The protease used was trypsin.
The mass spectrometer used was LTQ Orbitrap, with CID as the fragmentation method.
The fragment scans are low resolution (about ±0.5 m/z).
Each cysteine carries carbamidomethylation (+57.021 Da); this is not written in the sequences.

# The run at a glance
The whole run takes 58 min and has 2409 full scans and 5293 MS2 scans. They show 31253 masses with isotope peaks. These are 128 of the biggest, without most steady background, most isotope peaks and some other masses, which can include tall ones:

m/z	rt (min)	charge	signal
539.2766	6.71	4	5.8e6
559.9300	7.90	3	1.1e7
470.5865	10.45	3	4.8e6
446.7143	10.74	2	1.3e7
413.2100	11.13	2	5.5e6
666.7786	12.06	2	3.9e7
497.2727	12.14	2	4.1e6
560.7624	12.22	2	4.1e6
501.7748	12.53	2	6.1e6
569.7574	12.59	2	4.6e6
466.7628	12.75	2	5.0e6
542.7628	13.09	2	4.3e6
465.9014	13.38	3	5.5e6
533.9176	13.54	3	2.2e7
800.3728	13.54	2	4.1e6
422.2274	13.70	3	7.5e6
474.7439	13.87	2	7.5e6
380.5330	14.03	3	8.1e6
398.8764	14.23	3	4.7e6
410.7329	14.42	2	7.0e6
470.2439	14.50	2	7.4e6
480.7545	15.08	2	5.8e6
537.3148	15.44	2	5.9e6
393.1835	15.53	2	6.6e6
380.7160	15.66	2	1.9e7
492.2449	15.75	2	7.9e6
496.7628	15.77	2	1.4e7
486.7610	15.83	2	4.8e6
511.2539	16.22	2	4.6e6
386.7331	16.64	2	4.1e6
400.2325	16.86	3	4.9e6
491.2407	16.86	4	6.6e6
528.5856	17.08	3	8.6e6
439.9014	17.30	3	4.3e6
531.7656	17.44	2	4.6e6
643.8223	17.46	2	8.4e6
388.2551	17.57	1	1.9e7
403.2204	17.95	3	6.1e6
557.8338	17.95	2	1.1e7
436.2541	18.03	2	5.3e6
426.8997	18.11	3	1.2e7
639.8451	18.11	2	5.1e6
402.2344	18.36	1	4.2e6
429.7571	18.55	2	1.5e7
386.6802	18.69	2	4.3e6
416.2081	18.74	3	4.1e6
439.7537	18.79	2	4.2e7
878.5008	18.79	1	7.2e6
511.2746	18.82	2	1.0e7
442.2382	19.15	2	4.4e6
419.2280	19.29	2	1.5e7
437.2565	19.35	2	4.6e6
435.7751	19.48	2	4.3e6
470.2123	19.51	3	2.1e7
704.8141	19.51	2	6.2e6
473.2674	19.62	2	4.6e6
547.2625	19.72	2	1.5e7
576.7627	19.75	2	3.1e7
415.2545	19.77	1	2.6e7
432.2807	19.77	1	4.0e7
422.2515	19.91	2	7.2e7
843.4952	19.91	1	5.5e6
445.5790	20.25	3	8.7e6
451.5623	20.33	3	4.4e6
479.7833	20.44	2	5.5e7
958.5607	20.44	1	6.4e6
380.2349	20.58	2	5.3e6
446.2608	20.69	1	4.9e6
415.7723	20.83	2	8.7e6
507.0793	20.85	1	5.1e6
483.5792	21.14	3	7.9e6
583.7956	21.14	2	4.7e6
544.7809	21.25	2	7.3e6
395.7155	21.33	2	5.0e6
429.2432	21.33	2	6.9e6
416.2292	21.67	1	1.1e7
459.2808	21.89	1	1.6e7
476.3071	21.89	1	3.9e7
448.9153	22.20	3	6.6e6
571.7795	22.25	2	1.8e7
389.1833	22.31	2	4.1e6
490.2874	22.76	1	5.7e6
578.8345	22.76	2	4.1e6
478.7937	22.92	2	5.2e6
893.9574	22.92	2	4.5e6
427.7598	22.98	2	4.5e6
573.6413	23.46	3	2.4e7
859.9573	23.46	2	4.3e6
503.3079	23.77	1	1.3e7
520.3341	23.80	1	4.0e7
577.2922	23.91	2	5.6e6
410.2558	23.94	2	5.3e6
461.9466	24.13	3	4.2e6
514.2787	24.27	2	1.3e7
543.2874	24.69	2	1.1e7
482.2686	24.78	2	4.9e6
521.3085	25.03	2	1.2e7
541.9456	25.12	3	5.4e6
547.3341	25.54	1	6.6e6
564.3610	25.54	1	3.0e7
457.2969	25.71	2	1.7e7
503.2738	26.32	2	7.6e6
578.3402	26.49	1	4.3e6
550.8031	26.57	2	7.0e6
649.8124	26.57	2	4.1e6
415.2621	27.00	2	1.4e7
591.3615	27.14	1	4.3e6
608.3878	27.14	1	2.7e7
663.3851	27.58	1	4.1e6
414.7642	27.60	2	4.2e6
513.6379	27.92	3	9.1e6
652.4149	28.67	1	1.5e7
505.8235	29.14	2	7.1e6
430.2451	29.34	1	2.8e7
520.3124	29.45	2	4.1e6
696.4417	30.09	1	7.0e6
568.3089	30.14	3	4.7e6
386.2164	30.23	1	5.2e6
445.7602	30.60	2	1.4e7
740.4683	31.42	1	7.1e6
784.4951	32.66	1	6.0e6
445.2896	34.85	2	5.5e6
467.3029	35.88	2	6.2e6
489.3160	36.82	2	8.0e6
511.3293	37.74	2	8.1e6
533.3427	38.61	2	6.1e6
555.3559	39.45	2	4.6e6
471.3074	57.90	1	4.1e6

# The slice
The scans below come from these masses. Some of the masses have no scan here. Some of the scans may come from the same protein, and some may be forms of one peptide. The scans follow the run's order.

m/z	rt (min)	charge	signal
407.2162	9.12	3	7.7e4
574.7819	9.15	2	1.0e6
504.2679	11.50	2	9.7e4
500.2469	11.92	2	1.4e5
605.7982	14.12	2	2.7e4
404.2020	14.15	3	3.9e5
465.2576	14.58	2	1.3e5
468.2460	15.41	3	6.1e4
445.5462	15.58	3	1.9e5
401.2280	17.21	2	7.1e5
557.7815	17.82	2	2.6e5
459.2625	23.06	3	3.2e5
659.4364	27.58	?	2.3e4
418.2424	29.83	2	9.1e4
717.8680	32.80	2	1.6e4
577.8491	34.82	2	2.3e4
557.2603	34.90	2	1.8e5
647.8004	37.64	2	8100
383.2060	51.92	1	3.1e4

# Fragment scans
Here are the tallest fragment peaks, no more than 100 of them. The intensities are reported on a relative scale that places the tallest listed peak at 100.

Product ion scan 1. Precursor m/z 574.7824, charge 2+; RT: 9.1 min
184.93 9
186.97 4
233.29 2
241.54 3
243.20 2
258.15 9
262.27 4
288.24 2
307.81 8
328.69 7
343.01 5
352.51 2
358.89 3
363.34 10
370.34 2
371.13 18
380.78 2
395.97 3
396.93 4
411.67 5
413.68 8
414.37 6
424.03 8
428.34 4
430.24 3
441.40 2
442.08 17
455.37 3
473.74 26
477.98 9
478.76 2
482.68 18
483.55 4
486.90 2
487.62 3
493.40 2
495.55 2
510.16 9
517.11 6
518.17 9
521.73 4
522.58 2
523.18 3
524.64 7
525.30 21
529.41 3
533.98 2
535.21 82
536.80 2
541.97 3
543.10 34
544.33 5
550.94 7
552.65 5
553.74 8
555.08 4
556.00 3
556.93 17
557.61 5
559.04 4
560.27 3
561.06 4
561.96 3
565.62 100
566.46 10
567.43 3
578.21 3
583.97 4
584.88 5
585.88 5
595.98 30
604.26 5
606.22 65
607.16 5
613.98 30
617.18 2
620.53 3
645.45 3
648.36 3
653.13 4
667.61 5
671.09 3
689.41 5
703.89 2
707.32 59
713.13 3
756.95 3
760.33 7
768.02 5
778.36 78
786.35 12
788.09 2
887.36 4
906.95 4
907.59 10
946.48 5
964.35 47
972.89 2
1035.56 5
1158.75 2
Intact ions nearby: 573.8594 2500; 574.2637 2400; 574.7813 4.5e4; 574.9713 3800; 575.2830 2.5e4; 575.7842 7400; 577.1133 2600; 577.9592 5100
What it could be:
#1 LAGEASAQ[Deamidated]GTSR | very likely
Annotated peaks:
  262.27 y2 +SR
  363.34 y3 +T
  707.32 y7
  778.36 y8 +A
  907.59 y9 +E
  964.35 y10 +G
  482.68 y10(2+)
  1035.56 y11 +A
  518.17 y11(2+)
  184.93 b2 +LA
  371.13 b4 +GE
  442.08 b5 +A
  786.35 b9
  887.36 b10 +T
  760.33 y8-18
  473.74 y10-18(2+)
  424.03 b5-18
  565.62 parent-18(2+)

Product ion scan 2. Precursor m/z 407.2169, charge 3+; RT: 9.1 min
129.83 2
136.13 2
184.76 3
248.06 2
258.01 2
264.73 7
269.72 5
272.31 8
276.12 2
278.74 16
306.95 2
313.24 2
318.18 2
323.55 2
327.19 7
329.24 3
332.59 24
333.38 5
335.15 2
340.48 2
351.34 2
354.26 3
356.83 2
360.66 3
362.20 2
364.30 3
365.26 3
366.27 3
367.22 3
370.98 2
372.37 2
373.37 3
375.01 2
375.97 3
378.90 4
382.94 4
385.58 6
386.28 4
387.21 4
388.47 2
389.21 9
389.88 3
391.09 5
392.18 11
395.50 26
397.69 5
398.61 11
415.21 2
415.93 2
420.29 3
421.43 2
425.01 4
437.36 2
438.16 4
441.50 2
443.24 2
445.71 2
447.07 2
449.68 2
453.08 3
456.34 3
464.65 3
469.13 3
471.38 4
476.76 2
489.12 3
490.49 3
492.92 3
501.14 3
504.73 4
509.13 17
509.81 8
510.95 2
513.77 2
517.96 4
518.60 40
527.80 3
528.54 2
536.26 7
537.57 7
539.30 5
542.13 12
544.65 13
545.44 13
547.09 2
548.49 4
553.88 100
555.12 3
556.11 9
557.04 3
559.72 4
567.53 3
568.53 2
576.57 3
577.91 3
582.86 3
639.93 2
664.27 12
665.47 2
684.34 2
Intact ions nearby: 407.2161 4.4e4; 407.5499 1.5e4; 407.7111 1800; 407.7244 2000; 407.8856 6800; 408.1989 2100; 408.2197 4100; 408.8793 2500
What it could be:
#1 LAKNEPEQYK | near certain
Annotated peaks:
  438.16 y3 +QYK
  664.27 y5 +PE
  332.59 y5(2+)
  518.60 y8(2+) +KNE
  553.88 y9(2+) +A
  556.11 b5
  278.74 b5(2+)
  392.18 b7(2+) +PE
  136.13 imm. Y
  557.04 b5 iso1

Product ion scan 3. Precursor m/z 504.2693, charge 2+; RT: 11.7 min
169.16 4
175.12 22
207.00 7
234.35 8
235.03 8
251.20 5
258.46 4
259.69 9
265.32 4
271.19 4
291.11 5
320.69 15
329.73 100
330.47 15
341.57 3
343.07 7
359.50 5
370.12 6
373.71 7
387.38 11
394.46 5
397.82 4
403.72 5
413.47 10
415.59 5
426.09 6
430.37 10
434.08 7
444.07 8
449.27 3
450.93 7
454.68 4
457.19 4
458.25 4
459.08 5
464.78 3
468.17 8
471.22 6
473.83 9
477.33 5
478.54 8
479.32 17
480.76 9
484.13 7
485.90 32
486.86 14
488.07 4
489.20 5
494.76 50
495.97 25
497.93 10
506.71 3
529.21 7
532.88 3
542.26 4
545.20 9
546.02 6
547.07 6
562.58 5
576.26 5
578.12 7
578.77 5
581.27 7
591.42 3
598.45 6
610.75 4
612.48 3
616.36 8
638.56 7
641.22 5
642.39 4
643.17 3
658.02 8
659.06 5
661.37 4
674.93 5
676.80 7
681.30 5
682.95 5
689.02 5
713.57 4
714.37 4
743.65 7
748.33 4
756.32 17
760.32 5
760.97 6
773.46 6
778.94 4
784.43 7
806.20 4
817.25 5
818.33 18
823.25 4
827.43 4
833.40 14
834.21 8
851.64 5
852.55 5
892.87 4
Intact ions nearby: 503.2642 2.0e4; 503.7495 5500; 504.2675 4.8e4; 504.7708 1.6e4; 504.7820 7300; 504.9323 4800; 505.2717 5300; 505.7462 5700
What it could be:
#1 YADEVVRR | very likely
Annotated peaks:
  175.12 y1 +R
  430.37 y3 +VR
  329.73 y5(2+) +EV
  773.46 y6 +D
  387.38 y6(2+)
  235.03 b2 +YA
  479.32 b4 +DE
  833.40 b7 +VVR
  756.32 y6-17
  834.21 b7 iso1

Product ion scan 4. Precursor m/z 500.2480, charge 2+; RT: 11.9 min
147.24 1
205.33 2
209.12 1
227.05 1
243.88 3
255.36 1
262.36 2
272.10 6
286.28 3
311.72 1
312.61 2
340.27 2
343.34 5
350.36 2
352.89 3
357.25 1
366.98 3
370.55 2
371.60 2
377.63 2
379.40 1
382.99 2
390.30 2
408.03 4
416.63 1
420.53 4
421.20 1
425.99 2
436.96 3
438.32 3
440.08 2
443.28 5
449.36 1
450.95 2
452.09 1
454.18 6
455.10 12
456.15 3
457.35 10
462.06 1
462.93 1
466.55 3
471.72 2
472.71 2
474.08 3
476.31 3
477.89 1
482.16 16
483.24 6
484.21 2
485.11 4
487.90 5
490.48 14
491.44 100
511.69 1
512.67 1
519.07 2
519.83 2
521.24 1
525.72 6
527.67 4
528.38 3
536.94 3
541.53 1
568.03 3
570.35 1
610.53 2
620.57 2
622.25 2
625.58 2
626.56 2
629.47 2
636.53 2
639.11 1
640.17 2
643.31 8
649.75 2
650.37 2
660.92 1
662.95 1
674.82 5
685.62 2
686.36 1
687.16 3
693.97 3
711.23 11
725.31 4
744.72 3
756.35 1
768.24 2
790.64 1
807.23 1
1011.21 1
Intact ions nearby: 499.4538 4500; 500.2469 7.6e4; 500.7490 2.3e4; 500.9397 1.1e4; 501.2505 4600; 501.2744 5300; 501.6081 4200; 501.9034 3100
What it could be:
#1 QDLDANAPR | very likely
Annotated peaks:
  272.10 y2 +PR
  343.34 y3 +A
  457.35 y4 +N
  528.38 y5 +A
  643.31 y6 +D
  454.18 b4-18
  455.10 b4-17
  640.17 b6-17
  711.23 b7-17
  491.44 parent-18(2+)
  456.15 b4-17 iso1

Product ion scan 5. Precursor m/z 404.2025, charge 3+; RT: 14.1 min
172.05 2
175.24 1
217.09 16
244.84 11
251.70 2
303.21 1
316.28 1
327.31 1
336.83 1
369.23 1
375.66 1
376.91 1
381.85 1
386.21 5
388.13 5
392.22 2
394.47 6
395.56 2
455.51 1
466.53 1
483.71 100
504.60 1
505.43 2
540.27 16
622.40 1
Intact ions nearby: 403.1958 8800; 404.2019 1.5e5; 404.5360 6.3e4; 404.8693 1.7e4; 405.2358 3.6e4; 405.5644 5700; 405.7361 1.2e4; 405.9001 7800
What it could be:
#1 MIYGDEAKAGR | near certain
Annotated peaks:
  483.71 y9(2+)
  540.27 y10(2+) +I
  217.09 a2

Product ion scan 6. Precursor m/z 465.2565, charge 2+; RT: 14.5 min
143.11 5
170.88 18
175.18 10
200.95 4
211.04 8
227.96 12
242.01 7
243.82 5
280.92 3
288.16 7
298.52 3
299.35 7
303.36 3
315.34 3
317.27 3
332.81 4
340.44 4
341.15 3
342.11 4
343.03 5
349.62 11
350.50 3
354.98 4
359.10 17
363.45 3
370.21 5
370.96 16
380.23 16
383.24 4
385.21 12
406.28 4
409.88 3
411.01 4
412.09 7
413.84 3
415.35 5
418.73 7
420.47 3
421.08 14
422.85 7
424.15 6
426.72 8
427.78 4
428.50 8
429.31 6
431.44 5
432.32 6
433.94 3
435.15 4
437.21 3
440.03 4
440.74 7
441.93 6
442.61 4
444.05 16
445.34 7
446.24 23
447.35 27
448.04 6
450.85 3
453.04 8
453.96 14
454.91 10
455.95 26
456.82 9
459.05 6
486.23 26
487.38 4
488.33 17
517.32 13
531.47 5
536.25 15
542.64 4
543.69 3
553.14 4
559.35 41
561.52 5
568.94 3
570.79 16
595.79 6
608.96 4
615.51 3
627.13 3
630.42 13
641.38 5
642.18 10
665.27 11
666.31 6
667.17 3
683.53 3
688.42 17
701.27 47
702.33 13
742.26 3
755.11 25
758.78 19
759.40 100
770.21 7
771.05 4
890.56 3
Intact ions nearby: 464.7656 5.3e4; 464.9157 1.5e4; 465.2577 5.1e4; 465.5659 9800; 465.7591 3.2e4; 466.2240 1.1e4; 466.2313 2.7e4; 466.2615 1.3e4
What it could be:
#1 GLAEDVGIR | very likely
Annotated peaks:
  175.18 y1 +R
  288.16 y2 +I
  444.05 y4 +VG
  559.35 y5 +D
  688.42 y6 +E
  759.40 y7 +A
  380.23 y7(2+)
  170.88 b2 +GL
  242.01 b3 +A
  370.96 b4 +E
  486.23 b5 +D
  642.18 b7 +VG
  755.11 b8 +I
  143.11 a2
  455.95 parent-18(2+)
  487.38 b5 iso1

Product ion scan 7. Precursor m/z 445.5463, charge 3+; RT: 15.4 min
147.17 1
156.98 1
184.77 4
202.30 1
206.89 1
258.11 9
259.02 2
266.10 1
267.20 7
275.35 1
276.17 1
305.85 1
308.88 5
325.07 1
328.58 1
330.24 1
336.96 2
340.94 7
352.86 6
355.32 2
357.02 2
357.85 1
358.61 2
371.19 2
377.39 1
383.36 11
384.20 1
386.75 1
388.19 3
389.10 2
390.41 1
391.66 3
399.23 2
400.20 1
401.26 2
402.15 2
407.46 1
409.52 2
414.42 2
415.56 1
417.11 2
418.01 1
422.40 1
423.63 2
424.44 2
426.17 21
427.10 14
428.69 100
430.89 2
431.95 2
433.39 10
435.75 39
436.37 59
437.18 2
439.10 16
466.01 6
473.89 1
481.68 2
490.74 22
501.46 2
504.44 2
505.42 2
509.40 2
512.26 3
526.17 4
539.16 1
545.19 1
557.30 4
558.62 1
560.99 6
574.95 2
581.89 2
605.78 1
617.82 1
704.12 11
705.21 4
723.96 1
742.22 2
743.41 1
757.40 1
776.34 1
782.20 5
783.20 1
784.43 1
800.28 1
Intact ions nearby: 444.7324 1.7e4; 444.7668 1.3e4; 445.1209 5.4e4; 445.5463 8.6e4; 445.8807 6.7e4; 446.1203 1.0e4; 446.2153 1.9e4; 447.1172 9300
What it could be:
#1 EGPAEDFANKEK | likely
Annotated peaks:
  426.17 y7(2+)
  490.74 y8(2+) +E
  526.17 y9(2+) +A
  574.95 y10(2+) +P
  258.11 y2-18

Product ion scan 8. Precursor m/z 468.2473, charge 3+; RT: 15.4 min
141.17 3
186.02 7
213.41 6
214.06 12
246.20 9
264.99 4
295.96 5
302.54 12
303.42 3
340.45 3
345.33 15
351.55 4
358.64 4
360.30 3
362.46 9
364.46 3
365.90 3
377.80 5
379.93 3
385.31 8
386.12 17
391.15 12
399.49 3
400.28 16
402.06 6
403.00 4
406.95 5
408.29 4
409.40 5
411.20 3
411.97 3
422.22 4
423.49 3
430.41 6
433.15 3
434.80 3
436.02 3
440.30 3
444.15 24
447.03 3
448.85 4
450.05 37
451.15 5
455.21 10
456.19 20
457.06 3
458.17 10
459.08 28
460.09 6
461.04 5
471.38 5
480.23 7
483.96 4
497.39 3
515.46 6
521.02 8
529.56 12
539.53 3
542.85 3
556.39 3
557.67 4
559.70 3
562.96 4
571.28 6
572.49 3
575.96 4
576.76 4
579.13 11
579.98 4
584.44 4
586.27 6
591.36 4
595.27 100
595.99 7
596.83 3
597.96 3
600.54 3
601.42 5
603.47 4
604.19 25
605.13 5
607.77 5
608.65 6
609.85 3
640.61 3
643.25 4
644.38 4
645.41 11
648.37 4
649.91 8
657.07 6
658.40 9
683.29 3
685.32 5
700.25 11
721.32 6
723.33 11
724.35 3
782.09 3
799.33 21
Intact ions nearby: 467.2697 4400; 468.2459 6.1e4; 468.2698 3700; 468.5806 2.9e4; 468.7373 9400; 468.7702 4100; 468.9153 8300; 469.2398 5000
What it could be:
#1 NVARDSGVCVVAR | near certain
Annotated peaks:
  246.20 y2 +AR
  345.33 y3 +V
  444.15 y4 +V
  604.19 y5 +C
  302.54 y5(2+)
  595.27 y11(2+)
  214.06 b2 +NV
  643.25 b6
  700.25 b7 +G
  799.33 b8 +V
  400.28 b8(2+)
  529.56 b10(2+) +CV
  579.13 b11(2+) +V
  391.15 b8-18(2+) or y11-18(3+)
  605.13 y5 iso1

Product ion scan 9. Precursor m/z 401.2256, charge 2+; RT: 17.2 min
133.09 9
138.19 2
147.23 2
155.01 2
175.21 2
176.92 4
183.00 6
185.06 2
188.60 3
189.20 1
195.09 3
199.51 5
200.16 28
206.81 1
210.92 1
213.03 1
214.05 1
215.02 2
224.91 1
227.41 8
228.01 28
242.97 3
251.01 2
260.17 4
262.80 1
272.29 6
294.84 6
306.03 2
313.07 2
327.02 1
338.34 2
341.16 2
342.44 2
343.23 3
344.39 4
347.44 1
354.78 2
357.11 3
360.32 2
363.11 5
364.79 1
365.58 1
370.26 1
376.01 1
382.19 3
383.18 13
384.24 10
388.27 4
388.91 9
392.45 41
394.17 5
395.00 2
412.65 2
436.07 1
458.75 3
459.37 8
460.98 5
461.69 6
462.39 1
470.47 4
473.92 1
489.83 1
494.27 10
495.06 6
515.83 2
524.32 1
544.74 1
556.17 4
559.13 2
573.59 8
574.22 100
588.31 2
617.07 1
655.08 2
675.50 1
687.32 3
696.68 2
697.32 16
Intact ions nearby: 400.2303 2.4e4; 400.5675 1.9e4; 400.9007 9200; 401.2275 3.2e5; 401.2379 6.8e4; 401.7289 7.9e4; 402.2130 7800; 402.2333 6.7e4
What it could be:
#1 NLDVNVK | toss-up
Annotated peaks:
  147.23 y1 +K
  360.32 y3 +NV
  574.22 y5 +DV
  687.32 y6 +L
  228.01 b2 +NL
  200.16 a2
  392.45 parent-18(2+)

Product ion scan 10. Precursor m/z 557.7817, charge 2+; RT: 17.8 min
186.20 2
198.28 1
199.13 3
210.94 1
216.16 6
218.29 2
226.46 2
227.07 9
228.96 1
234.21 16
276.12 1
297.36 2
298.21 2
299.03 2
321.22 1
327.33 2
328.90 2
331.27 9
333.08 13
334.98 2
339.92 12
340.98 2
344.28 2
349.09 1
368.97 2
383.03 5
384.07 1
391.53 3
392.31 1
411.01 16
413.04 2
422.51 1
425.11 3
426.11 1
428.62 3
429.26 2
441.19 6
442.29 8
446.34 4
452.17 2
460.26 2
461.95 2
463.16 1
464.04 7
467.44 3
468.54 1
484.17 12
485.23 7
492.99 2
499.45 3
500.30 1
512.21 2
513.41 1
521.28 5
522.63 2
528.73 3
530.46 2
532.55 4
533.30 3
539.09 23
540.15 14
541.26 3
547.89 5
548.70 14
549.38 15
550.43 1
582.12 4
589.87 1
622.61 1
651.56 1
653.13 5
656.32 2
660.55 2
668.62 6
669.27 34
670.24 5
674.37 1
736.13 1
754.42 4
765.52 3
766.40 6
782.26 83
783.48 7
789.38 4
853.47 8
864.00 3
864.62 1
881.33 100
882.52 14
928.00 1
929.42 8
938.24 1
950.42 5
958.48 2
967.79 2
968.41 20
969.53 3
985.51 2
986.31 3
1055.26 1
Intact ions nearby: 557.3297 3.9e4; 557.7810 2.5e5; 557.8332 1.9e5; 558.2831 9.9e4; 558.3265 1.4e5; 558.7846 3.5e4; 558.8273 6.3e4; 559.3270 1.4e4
What it could be:
#1 QSGGHVSIDSK | likely
Annotated peaks:
  234.21 y2 +SK
  549.38 y5 +SID
  766.40 b8
  881.33 b9 +D
  968.41 b10 +S
  331.27 y3-18
  199.13 b2-17
  950.42 b10-18
  853.47 a9
  548.70 parent-18(2+)
  550.43 y5 iso1

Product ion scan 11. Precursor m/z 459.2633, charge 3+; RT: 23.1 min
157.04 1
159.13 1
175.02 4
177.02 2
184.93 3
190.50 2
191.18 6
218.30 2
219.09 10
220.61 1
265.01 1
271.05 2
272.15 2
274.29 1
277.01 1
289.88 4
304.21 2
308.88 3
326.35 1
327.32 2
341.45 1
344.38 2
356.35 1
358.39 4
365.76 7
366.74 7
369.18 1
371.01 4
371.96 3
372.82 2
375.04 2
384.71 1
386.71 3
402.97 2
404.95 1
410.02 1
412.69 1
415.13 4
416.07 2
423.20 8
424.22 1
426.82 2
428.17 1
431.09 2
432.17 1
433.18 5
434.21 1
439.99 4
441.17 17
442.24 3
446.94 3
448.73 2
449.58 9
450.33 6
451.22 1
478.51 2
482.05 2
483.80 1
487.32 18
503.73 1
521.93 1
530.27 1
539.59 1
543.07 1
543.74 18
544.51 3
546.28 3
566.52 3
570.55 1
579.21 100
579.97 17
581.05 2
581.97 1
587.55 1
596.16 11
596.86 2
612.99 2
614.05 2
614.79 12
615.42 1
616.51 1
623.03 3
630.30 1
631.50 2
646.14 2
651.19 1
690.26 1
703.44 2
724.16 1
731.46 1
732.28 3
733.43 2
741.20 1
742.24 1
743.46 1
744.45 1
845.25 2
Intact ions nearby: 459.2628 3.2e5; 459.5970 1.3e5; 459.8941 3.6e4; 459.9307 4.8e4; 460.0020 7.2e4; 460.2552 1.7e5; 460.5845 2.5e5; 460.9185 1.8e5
What it could be:
#1 FAALQDAGVKTVR | near certain
Annotated peaks:
  175.02 y1 +R
  365.76 y7(2+)
  423.20 y8(2+) +D
  487.32 y9(2+) +Q
  543.74 y10(2+) +L
  579.21 y11(2+) +A
  614.79 y12(2+) +A
  219.09 b2 +FA
  646.14 b6
  191.18 a2

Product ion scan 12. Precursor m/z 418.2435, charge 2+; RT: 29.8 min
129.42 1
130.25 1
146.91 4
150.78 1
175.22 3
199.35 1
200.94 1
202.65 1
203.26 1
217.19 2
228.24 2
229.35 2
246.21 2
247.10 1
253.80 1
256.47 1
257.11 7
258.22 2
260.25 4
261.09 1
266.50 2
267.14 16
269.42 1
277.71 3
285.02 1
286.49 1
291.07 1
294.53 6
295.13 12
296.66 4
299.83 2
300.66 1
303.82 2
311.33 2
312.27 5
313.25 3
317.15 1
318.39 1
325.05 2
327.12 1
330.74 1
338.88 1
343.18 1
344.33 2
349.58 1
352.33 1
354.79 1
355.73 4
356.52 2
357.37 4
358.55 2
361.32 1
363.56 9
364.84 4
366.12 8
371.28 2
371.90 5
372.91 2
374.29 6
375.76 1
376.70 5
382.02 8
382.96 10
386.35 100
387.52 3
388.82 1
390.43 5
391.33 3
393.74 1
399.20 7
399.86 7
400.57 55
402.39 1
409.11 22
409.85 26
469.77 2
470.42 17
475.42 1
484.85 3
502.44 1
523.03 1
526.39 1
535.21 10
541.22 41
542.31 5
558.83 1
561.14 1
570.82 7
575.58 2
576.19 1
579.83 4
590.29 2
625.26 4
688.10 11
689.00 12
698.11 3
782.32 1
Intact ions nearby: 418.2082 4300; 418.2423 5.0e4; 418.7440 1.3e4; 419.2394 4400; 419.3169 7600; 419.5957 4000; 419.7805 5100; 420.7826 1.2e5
What it could be:
#1 M[Oxidation]FAPLLK | near certain
Annotated peaks:
  146.91 y1 +K
  260.25 y2 +L
  470.42 y4 +PL
  541.22 y5 +A
  688.10 y6 +F
  295.13 b2 +M[Oxidation]F
  366.12 b3 +A
  267.14 a2
  409.11 parent-18(2+)
  542.31 y5 iso1

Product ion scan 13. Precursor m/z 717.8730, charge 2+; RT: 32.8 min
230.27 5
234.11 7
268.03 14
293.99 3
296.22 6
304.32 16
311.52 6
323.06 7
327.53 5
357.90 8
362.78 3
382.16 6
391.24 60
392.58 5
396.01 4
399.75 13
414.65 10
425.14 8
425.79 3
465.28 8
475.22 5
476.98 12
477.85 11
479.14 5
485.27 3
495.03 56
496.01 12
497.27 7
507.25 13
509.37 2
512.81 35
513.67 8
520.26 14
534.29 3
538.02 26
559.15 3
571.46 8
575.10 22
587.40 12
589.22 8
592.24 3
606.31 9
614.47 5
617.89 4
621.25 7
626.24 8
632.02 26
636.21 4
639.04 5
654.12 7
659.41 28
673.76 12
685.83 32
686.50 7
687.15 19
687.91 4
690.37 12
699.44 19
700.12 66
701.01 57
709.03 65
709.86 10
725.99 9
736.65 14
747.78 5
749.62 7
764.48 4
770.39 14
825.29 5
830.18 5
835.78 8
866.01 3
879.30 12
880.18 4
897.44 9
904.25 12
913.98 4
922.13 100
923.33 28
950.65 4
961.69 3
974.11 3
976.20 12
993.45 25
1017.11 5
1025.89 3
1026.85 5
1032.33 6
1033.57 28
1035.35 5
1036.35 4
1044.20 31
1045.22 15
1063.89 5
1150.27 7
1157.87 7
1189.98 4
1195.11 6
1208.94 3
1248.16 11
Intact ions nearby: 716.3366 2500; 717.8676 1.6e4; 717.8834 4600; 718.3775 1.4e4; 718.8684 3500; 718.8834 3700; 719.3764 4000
What it could be:
#1 ATLNLPDTAFPM[Oxidation]K | near certain
Annotated peaks:
  293.99 y2 +M[Oxidation]K
  391.24 y3 +P
  538.02 y4 +F
  922.13 y8
  1035.35 y9 +L
  575.10 y10(2+) +N
  399.75 b4
  512.81 b5 +L
  1044.20 b10
  904.25 y8-18
  268.03 b3-18
  495.03 b5-18
  879.30 b9-18
  709.03 parent-18(2+)
  513.67 b5 iso1
  1036.35 y9 iso1
  1045.22 b10 iso1

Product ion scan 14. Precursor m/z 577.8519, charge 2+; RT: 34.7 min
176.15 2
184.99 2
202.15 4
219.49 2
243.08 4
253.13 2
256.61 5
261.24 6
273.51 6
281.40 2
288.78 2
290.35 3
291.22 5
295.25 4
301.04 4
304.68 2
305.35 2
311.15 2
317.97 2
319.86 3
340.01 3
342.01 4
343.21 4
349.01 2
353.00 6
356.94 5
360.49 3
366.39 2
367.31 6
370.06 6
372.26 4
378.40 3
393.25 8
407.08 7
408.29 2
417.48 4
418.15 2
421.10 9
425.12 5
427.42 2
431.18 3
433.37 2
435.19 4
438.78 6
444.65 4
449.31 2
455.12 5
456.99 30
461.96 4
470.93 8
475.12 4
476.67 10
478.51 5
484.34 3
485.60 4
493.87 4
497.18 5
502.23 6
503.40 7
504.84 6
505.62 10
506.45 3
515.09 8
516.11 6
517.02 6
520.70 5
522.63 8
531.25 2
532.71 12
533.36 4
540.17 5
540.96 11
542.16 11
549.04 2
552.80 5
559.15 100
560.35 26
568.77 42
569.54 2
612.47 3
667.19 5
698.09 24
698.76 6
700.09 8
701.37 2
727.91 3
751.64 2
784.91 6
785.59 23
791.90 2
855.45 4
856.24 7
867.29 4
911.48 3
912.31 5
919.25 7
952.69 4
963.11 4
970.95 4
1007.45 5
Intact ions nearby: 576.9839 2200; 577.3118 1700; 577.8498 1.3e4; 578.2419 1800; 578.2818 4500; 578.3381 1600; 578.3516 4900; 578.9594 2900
What it could be:
#1 ALNASPLTVLR | very likely
Annotated peaks:
  698.09 y6
  393.25 y7(2+) +S
  856.24 y8 +A
  542.16 y10(2+) +LN
  184.99 b2 +AL
  456.99 b5 +NAS
  667.19 b7 +PL
  867.29 b9 +TV
  476.67 y9-18(2+)
  353.00 b4-17
  342.01 a4
  568.77 parent-18(2+)

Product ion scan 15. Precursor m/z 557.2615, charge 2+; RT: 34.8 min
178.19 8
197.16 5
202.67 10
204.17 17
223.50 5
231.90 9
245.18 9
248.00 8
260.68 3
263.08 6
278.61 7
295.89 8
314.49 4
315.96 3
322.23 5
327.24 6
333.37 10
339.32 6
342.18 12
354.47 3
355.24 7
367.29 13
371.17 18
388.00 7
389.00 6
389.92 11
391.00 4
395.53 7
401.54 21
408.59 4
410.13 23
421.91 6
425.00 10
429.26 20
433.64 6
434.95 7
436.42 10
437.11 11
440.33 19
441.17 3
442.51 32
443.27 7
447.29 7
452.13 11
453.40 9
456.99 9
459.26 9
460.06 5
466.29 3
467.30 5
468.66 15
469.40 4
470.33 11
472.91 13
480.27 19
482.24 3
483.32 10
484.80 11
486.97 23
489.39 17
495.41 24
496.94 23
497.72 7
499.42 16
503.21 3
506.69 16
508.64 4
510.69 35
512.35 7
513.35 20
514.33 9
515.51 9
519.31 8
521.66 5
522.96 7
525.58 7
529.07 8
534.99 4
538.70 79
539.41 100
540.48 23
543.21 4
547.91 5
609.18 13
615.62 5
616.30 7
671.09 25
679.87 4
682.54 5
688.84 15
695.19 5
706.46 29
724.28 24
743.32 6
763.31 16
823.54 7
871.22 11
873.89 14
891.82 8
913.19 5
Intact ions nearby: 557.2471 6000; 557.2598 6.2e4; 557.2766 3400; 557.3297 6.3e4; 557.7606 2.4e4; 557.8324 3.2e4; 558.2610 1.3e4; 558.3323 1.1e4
What it could be:
#1 ELFDEFEGK | very likely
Annotated peaks:
  204.17 y2 +GK
  333.37 y3 +E
  480.27 y4 +F
  609.18 y5 +E
  724.28 y6 +D
  871.22 y7 +F
  436.42 y7(2+)
  616.30 b5-18
  763.31 b6-18

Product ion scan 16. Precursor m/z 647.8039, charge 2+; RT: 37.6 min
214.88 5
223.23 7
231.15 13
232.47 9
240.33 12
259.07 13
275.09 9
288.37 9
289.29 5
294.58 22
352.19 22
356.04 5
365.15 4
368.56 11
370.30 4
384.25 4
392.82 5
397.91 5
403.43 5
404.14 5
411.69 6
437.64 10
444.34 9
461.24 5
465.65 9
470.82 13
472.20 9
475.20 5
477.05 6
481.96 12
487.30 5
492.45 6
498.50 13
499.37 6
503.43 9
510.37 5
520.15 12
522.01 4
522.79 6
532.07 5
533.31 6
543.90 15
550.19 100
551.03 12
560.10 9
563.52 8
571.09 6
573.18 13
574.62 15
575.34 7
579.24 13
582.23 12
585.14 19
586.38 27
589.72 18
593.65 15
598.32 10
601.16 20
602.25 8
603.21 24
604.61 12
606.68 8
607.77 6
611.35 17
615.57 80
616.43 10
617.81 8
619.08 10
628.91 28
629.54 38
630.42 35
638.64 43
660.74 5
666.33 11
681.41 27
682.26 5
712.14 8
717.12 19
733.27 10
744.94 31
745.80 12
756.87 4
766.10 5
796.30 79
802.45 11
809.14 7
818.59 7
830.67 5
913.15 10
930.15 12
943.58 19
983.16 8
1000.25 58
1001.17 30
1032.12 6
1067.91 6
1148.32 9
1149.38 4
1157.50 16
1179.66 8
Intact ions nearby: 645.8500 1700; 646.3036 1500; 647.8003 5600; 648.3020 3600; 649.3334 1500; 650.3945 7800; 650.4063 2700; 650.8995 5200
What it could be:
#1 M[Oxidation]FGFFVGQAM[Oxidation]K | near certain
Annotated peaks:
  365.15 y3 +AM[Oxidation]K
  550.19 y5 +GQ
  796.30 y7 +FV
  943.58 y8 +F
  472.20 y8(2+)
  1000.25 y9 +G
  352.19 b3 +M[Oxidation]FG
  802.45 b7
  930.15 b8 +Q
  1148.32 b10 +AM[Oxidation]
  475.20 y4-18
  638.64 parent-18(2+)
  551.03 y5 iso1
  1001.17 y9 iso1
  1149.38 b10 iso1

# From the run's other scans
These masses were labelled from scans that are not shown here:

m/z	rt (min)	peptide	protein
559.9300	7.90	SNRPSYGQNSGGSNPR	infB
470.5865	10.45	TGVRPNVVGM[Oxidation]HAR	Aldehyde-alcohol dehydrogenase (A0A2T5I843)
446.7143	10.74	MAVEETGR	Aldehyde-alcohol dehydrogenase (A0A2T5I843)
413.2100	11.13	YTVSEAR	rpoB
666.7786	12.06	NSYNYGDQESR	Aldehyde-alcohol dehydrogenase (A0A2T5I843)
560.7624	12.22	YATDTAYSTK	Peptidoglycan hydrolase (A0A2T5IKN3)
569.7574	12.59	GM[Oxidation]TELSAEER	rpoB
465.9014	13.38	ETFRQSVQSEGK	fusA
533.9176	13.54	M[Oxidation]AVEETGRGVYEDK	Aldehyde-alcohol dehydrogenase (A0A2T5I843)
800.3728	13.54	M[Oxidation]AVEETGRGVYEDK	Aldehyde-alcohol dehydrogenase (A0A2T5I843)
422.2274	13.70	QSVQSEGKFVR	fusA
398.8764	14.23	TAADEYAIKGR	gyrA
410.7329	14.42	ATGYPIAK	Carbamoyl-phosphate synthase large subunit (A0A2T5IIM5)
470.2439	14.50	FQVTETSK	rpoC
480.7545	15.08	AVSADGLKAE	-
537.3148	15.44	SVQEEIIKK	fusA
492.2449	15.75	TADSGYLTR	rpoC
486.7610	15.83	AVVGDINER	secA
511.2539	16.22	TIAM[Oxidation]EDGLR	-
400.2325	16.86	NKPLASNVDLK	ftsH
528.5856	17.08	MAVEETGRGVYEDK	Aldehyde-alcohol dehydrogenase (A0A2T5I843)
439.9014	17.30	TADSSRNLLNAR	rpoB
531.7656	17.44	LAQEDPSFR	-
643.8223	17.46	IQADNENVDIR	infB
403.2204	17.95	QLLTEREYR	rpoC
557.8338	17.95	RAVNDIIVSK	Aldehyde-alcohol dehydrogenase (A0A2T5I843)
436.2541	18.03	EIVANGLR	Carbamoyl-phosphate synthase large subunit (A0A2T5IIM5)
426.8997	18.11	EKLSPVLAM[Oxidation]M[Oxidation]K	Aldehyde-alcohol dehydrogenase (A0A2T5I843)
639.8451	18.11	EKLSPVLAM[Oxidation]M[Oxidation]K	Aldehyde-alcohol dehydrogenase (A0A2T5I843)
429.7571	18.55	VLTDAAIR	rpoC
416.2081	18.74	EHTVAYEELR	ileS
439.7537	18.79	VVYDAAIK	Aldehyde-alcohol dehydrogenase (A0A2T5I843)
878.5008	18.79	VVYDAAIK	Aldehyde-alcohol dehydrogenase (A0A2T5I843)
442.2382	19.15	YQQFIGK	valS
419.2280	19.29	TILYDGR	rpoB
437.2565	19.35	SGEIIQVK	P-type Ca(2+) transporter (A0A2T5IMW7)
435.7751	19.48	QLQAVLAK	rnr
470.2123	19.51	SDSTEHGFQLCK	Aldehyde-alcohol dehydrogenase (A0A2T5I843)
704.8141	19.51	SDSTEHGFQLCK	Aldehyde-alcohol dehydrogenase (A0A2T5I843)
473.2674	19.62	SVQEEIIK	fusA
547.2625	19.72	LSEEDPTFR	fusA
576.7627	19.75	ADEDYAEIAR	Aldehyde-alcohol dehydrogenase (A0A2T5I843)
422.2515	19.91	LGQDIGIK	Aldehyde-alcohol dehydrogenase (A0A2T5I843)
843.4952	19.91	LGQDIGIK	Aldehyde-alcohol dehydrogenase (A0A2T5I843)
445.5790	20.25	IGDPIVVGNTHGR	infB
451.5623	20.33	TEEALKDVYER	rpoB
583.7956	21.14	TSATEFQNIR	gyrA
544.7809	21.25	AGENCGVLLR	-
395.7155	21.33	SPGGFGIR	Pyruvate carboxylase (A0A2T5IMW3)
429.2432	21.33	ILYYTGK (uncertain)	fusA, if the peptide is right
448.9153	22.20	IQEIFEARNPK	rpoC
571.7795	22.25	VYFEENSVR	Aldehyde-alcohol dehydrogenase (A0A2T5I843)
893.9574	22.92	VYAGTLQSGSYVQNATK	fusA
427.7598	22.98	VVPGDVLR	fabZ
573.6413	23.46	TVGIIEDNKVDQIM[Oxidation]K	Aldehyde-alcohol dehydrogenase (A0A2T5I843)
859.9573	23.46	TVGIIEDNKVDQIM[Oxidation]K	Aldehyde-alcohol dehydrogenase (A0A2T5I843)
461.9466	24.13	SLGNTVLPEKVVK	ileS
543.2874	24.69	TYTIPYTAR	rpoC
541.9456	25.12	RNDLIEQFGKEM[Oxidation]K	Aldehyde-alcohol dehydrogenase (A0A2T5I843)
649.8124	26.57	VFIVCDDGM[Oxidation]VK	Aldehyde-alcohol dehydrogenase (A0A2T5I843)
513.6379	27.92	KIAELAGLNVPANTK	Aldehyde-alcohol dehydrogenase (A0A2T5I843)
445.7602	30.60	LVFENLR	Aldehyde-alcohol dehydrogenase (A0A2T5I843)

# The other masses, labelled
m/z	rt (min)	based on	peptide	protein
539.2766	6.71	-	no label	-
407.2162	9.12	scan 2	LAKNEPEQYK	-
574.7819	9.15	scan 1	LAGEASAQ[Deamidated]GTSR	-
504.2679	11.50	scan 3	YADEVVRR	-
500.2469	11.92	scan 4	QDLDANAPR	-
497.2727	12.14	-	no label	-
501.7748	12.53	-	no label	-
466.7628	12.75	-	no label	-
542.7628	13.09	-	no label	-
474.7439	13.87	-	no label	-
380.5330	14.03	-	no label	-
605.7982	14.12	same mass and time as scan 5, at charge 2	MIYGDEAKAGR	-
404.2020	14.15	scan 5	MIYGDEAKAGR	-
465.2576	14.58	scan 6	GLAEDVGIR	-
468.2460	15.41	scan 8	NVARDSGVCVVAR	-
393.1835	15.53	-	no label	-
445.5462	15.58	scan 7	EGPAEDFANKEK (uncertain)	-
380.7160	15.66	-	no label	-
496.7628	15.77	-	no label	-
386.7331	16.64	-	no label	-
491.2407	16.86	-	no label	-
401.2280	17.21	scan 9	NLDVNVK (only a guess)	-
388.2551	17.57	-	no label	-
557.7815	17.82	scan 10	QSGGHVSIDSK (uncertain)	-
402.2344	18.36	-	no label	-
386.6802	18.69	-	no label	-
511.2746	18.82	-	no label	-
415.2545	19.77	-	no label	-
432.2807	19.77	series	likely a PEG-type polymer or detergent, in a series 44.026 Da apart in neutral mass	-
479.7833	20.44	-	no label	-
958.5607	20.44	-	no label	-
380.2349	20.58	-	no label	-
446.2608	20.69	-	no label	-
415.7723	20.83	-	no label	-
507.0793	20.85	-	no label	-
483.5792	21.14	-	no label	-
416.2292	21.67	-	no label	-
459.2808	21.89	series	likely a PEG-type polymer or detergent, in a series 44.026 Da apart in neutral mass	-
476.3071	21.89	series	likely a PEG-type polymer or detergent, in a series 44.026 Da apart in neutral mass	-
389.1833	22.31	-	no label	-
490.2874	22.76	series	likely a PEG-type polymer or detergent, in a series 44.026 Da apart in neutral mass	-
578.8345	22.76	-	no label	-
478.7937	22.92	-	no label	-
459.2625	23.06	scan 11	FAALQDAGVKTVR	-
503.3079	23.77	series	likely a PEG-type polymer or detergent, in a series 44.026 Da apart in neutral mass	-
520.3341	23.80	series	likely a PEG-type polymer or detergent, in a series 44.026 Da apart in neutral mass	-
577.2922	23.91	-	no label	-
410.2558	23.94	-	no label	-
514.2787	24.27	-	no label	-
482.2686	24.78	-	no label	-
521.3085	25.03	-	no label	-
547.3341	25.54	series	likely a PEG-type polymer or detergent, in a series 44.026 Da apart in neutral mass	-
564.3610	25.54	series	likely a PEG-type polymer or detergent, in a series 44.026 Da apart in neutral mass	-
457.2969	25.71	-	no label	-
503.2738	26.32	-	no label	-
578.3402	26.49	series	likely a PEG-type polymer or detergent, in a series 44.026 Da apart in neutral mass	-
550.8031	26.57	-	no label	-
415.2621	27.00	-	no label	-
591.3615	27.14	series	likely a PEG-type polymer or detergent, in a series 44.026 Da apart in neutral mass	-
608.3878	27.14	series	likely a PEG-type polymer or detergent, in a series 44.026 Da apart in neutral mass	-
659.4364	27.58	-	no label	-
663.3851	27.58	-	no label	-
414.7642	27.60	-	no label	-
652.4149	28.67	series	likely a PEG-type polymer or detergent, in a series 44.026 Da apart in neutral mass	-
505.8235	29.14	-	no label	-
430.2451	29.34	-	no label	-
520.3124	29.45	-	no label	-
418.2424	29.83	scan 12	M[Oxidation]FAPLLK	-
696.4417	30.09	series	likely a PEG-type polymer or detergent, in a series 44.026 Da apart in neutral mass	-
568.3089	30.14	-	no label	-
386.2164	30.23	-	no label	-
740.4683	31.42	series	likely a PEG-type polymer or detergent, in a series 44.026 Da apart in neutral mass	-
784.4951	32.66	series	likely a PEG-type polymer or detergent, in a series 44.026 Da apart in neutral mass	-
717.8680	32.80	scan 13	ATLNLPDTAFPM[Oxidation]K	-
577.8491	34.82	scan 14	ALNASPLTVLR	-
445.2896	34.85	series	likely a PEG-type polymer or detergent, in a series 44.026 Da apart in neutral mass	-
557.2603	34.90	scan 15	ELFDEFEGK	-
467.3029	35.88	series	likely a PEG-type polymer or detergent, in a series 44.026 Da apart in neutral mass	-
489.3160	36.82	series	likely a PEG-type polymer or detergent, in a series 44.026 Da apart in neutral mass	-
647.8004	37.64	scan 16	M[Oxidation]FGFFVGQAM[Oxidation]K	-
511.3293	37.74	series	likely a PEG-type polymer or detergent, in a series 44.026 Da apart in neutral mass	-
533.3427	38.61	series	likely a PEG-type polymer or detergent, in a series 44.026 Da apart in neutral mass	-
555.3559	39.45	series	likely a PEG-type polymer or detergent, in a series 44.026 Da apart in neutral mass	-
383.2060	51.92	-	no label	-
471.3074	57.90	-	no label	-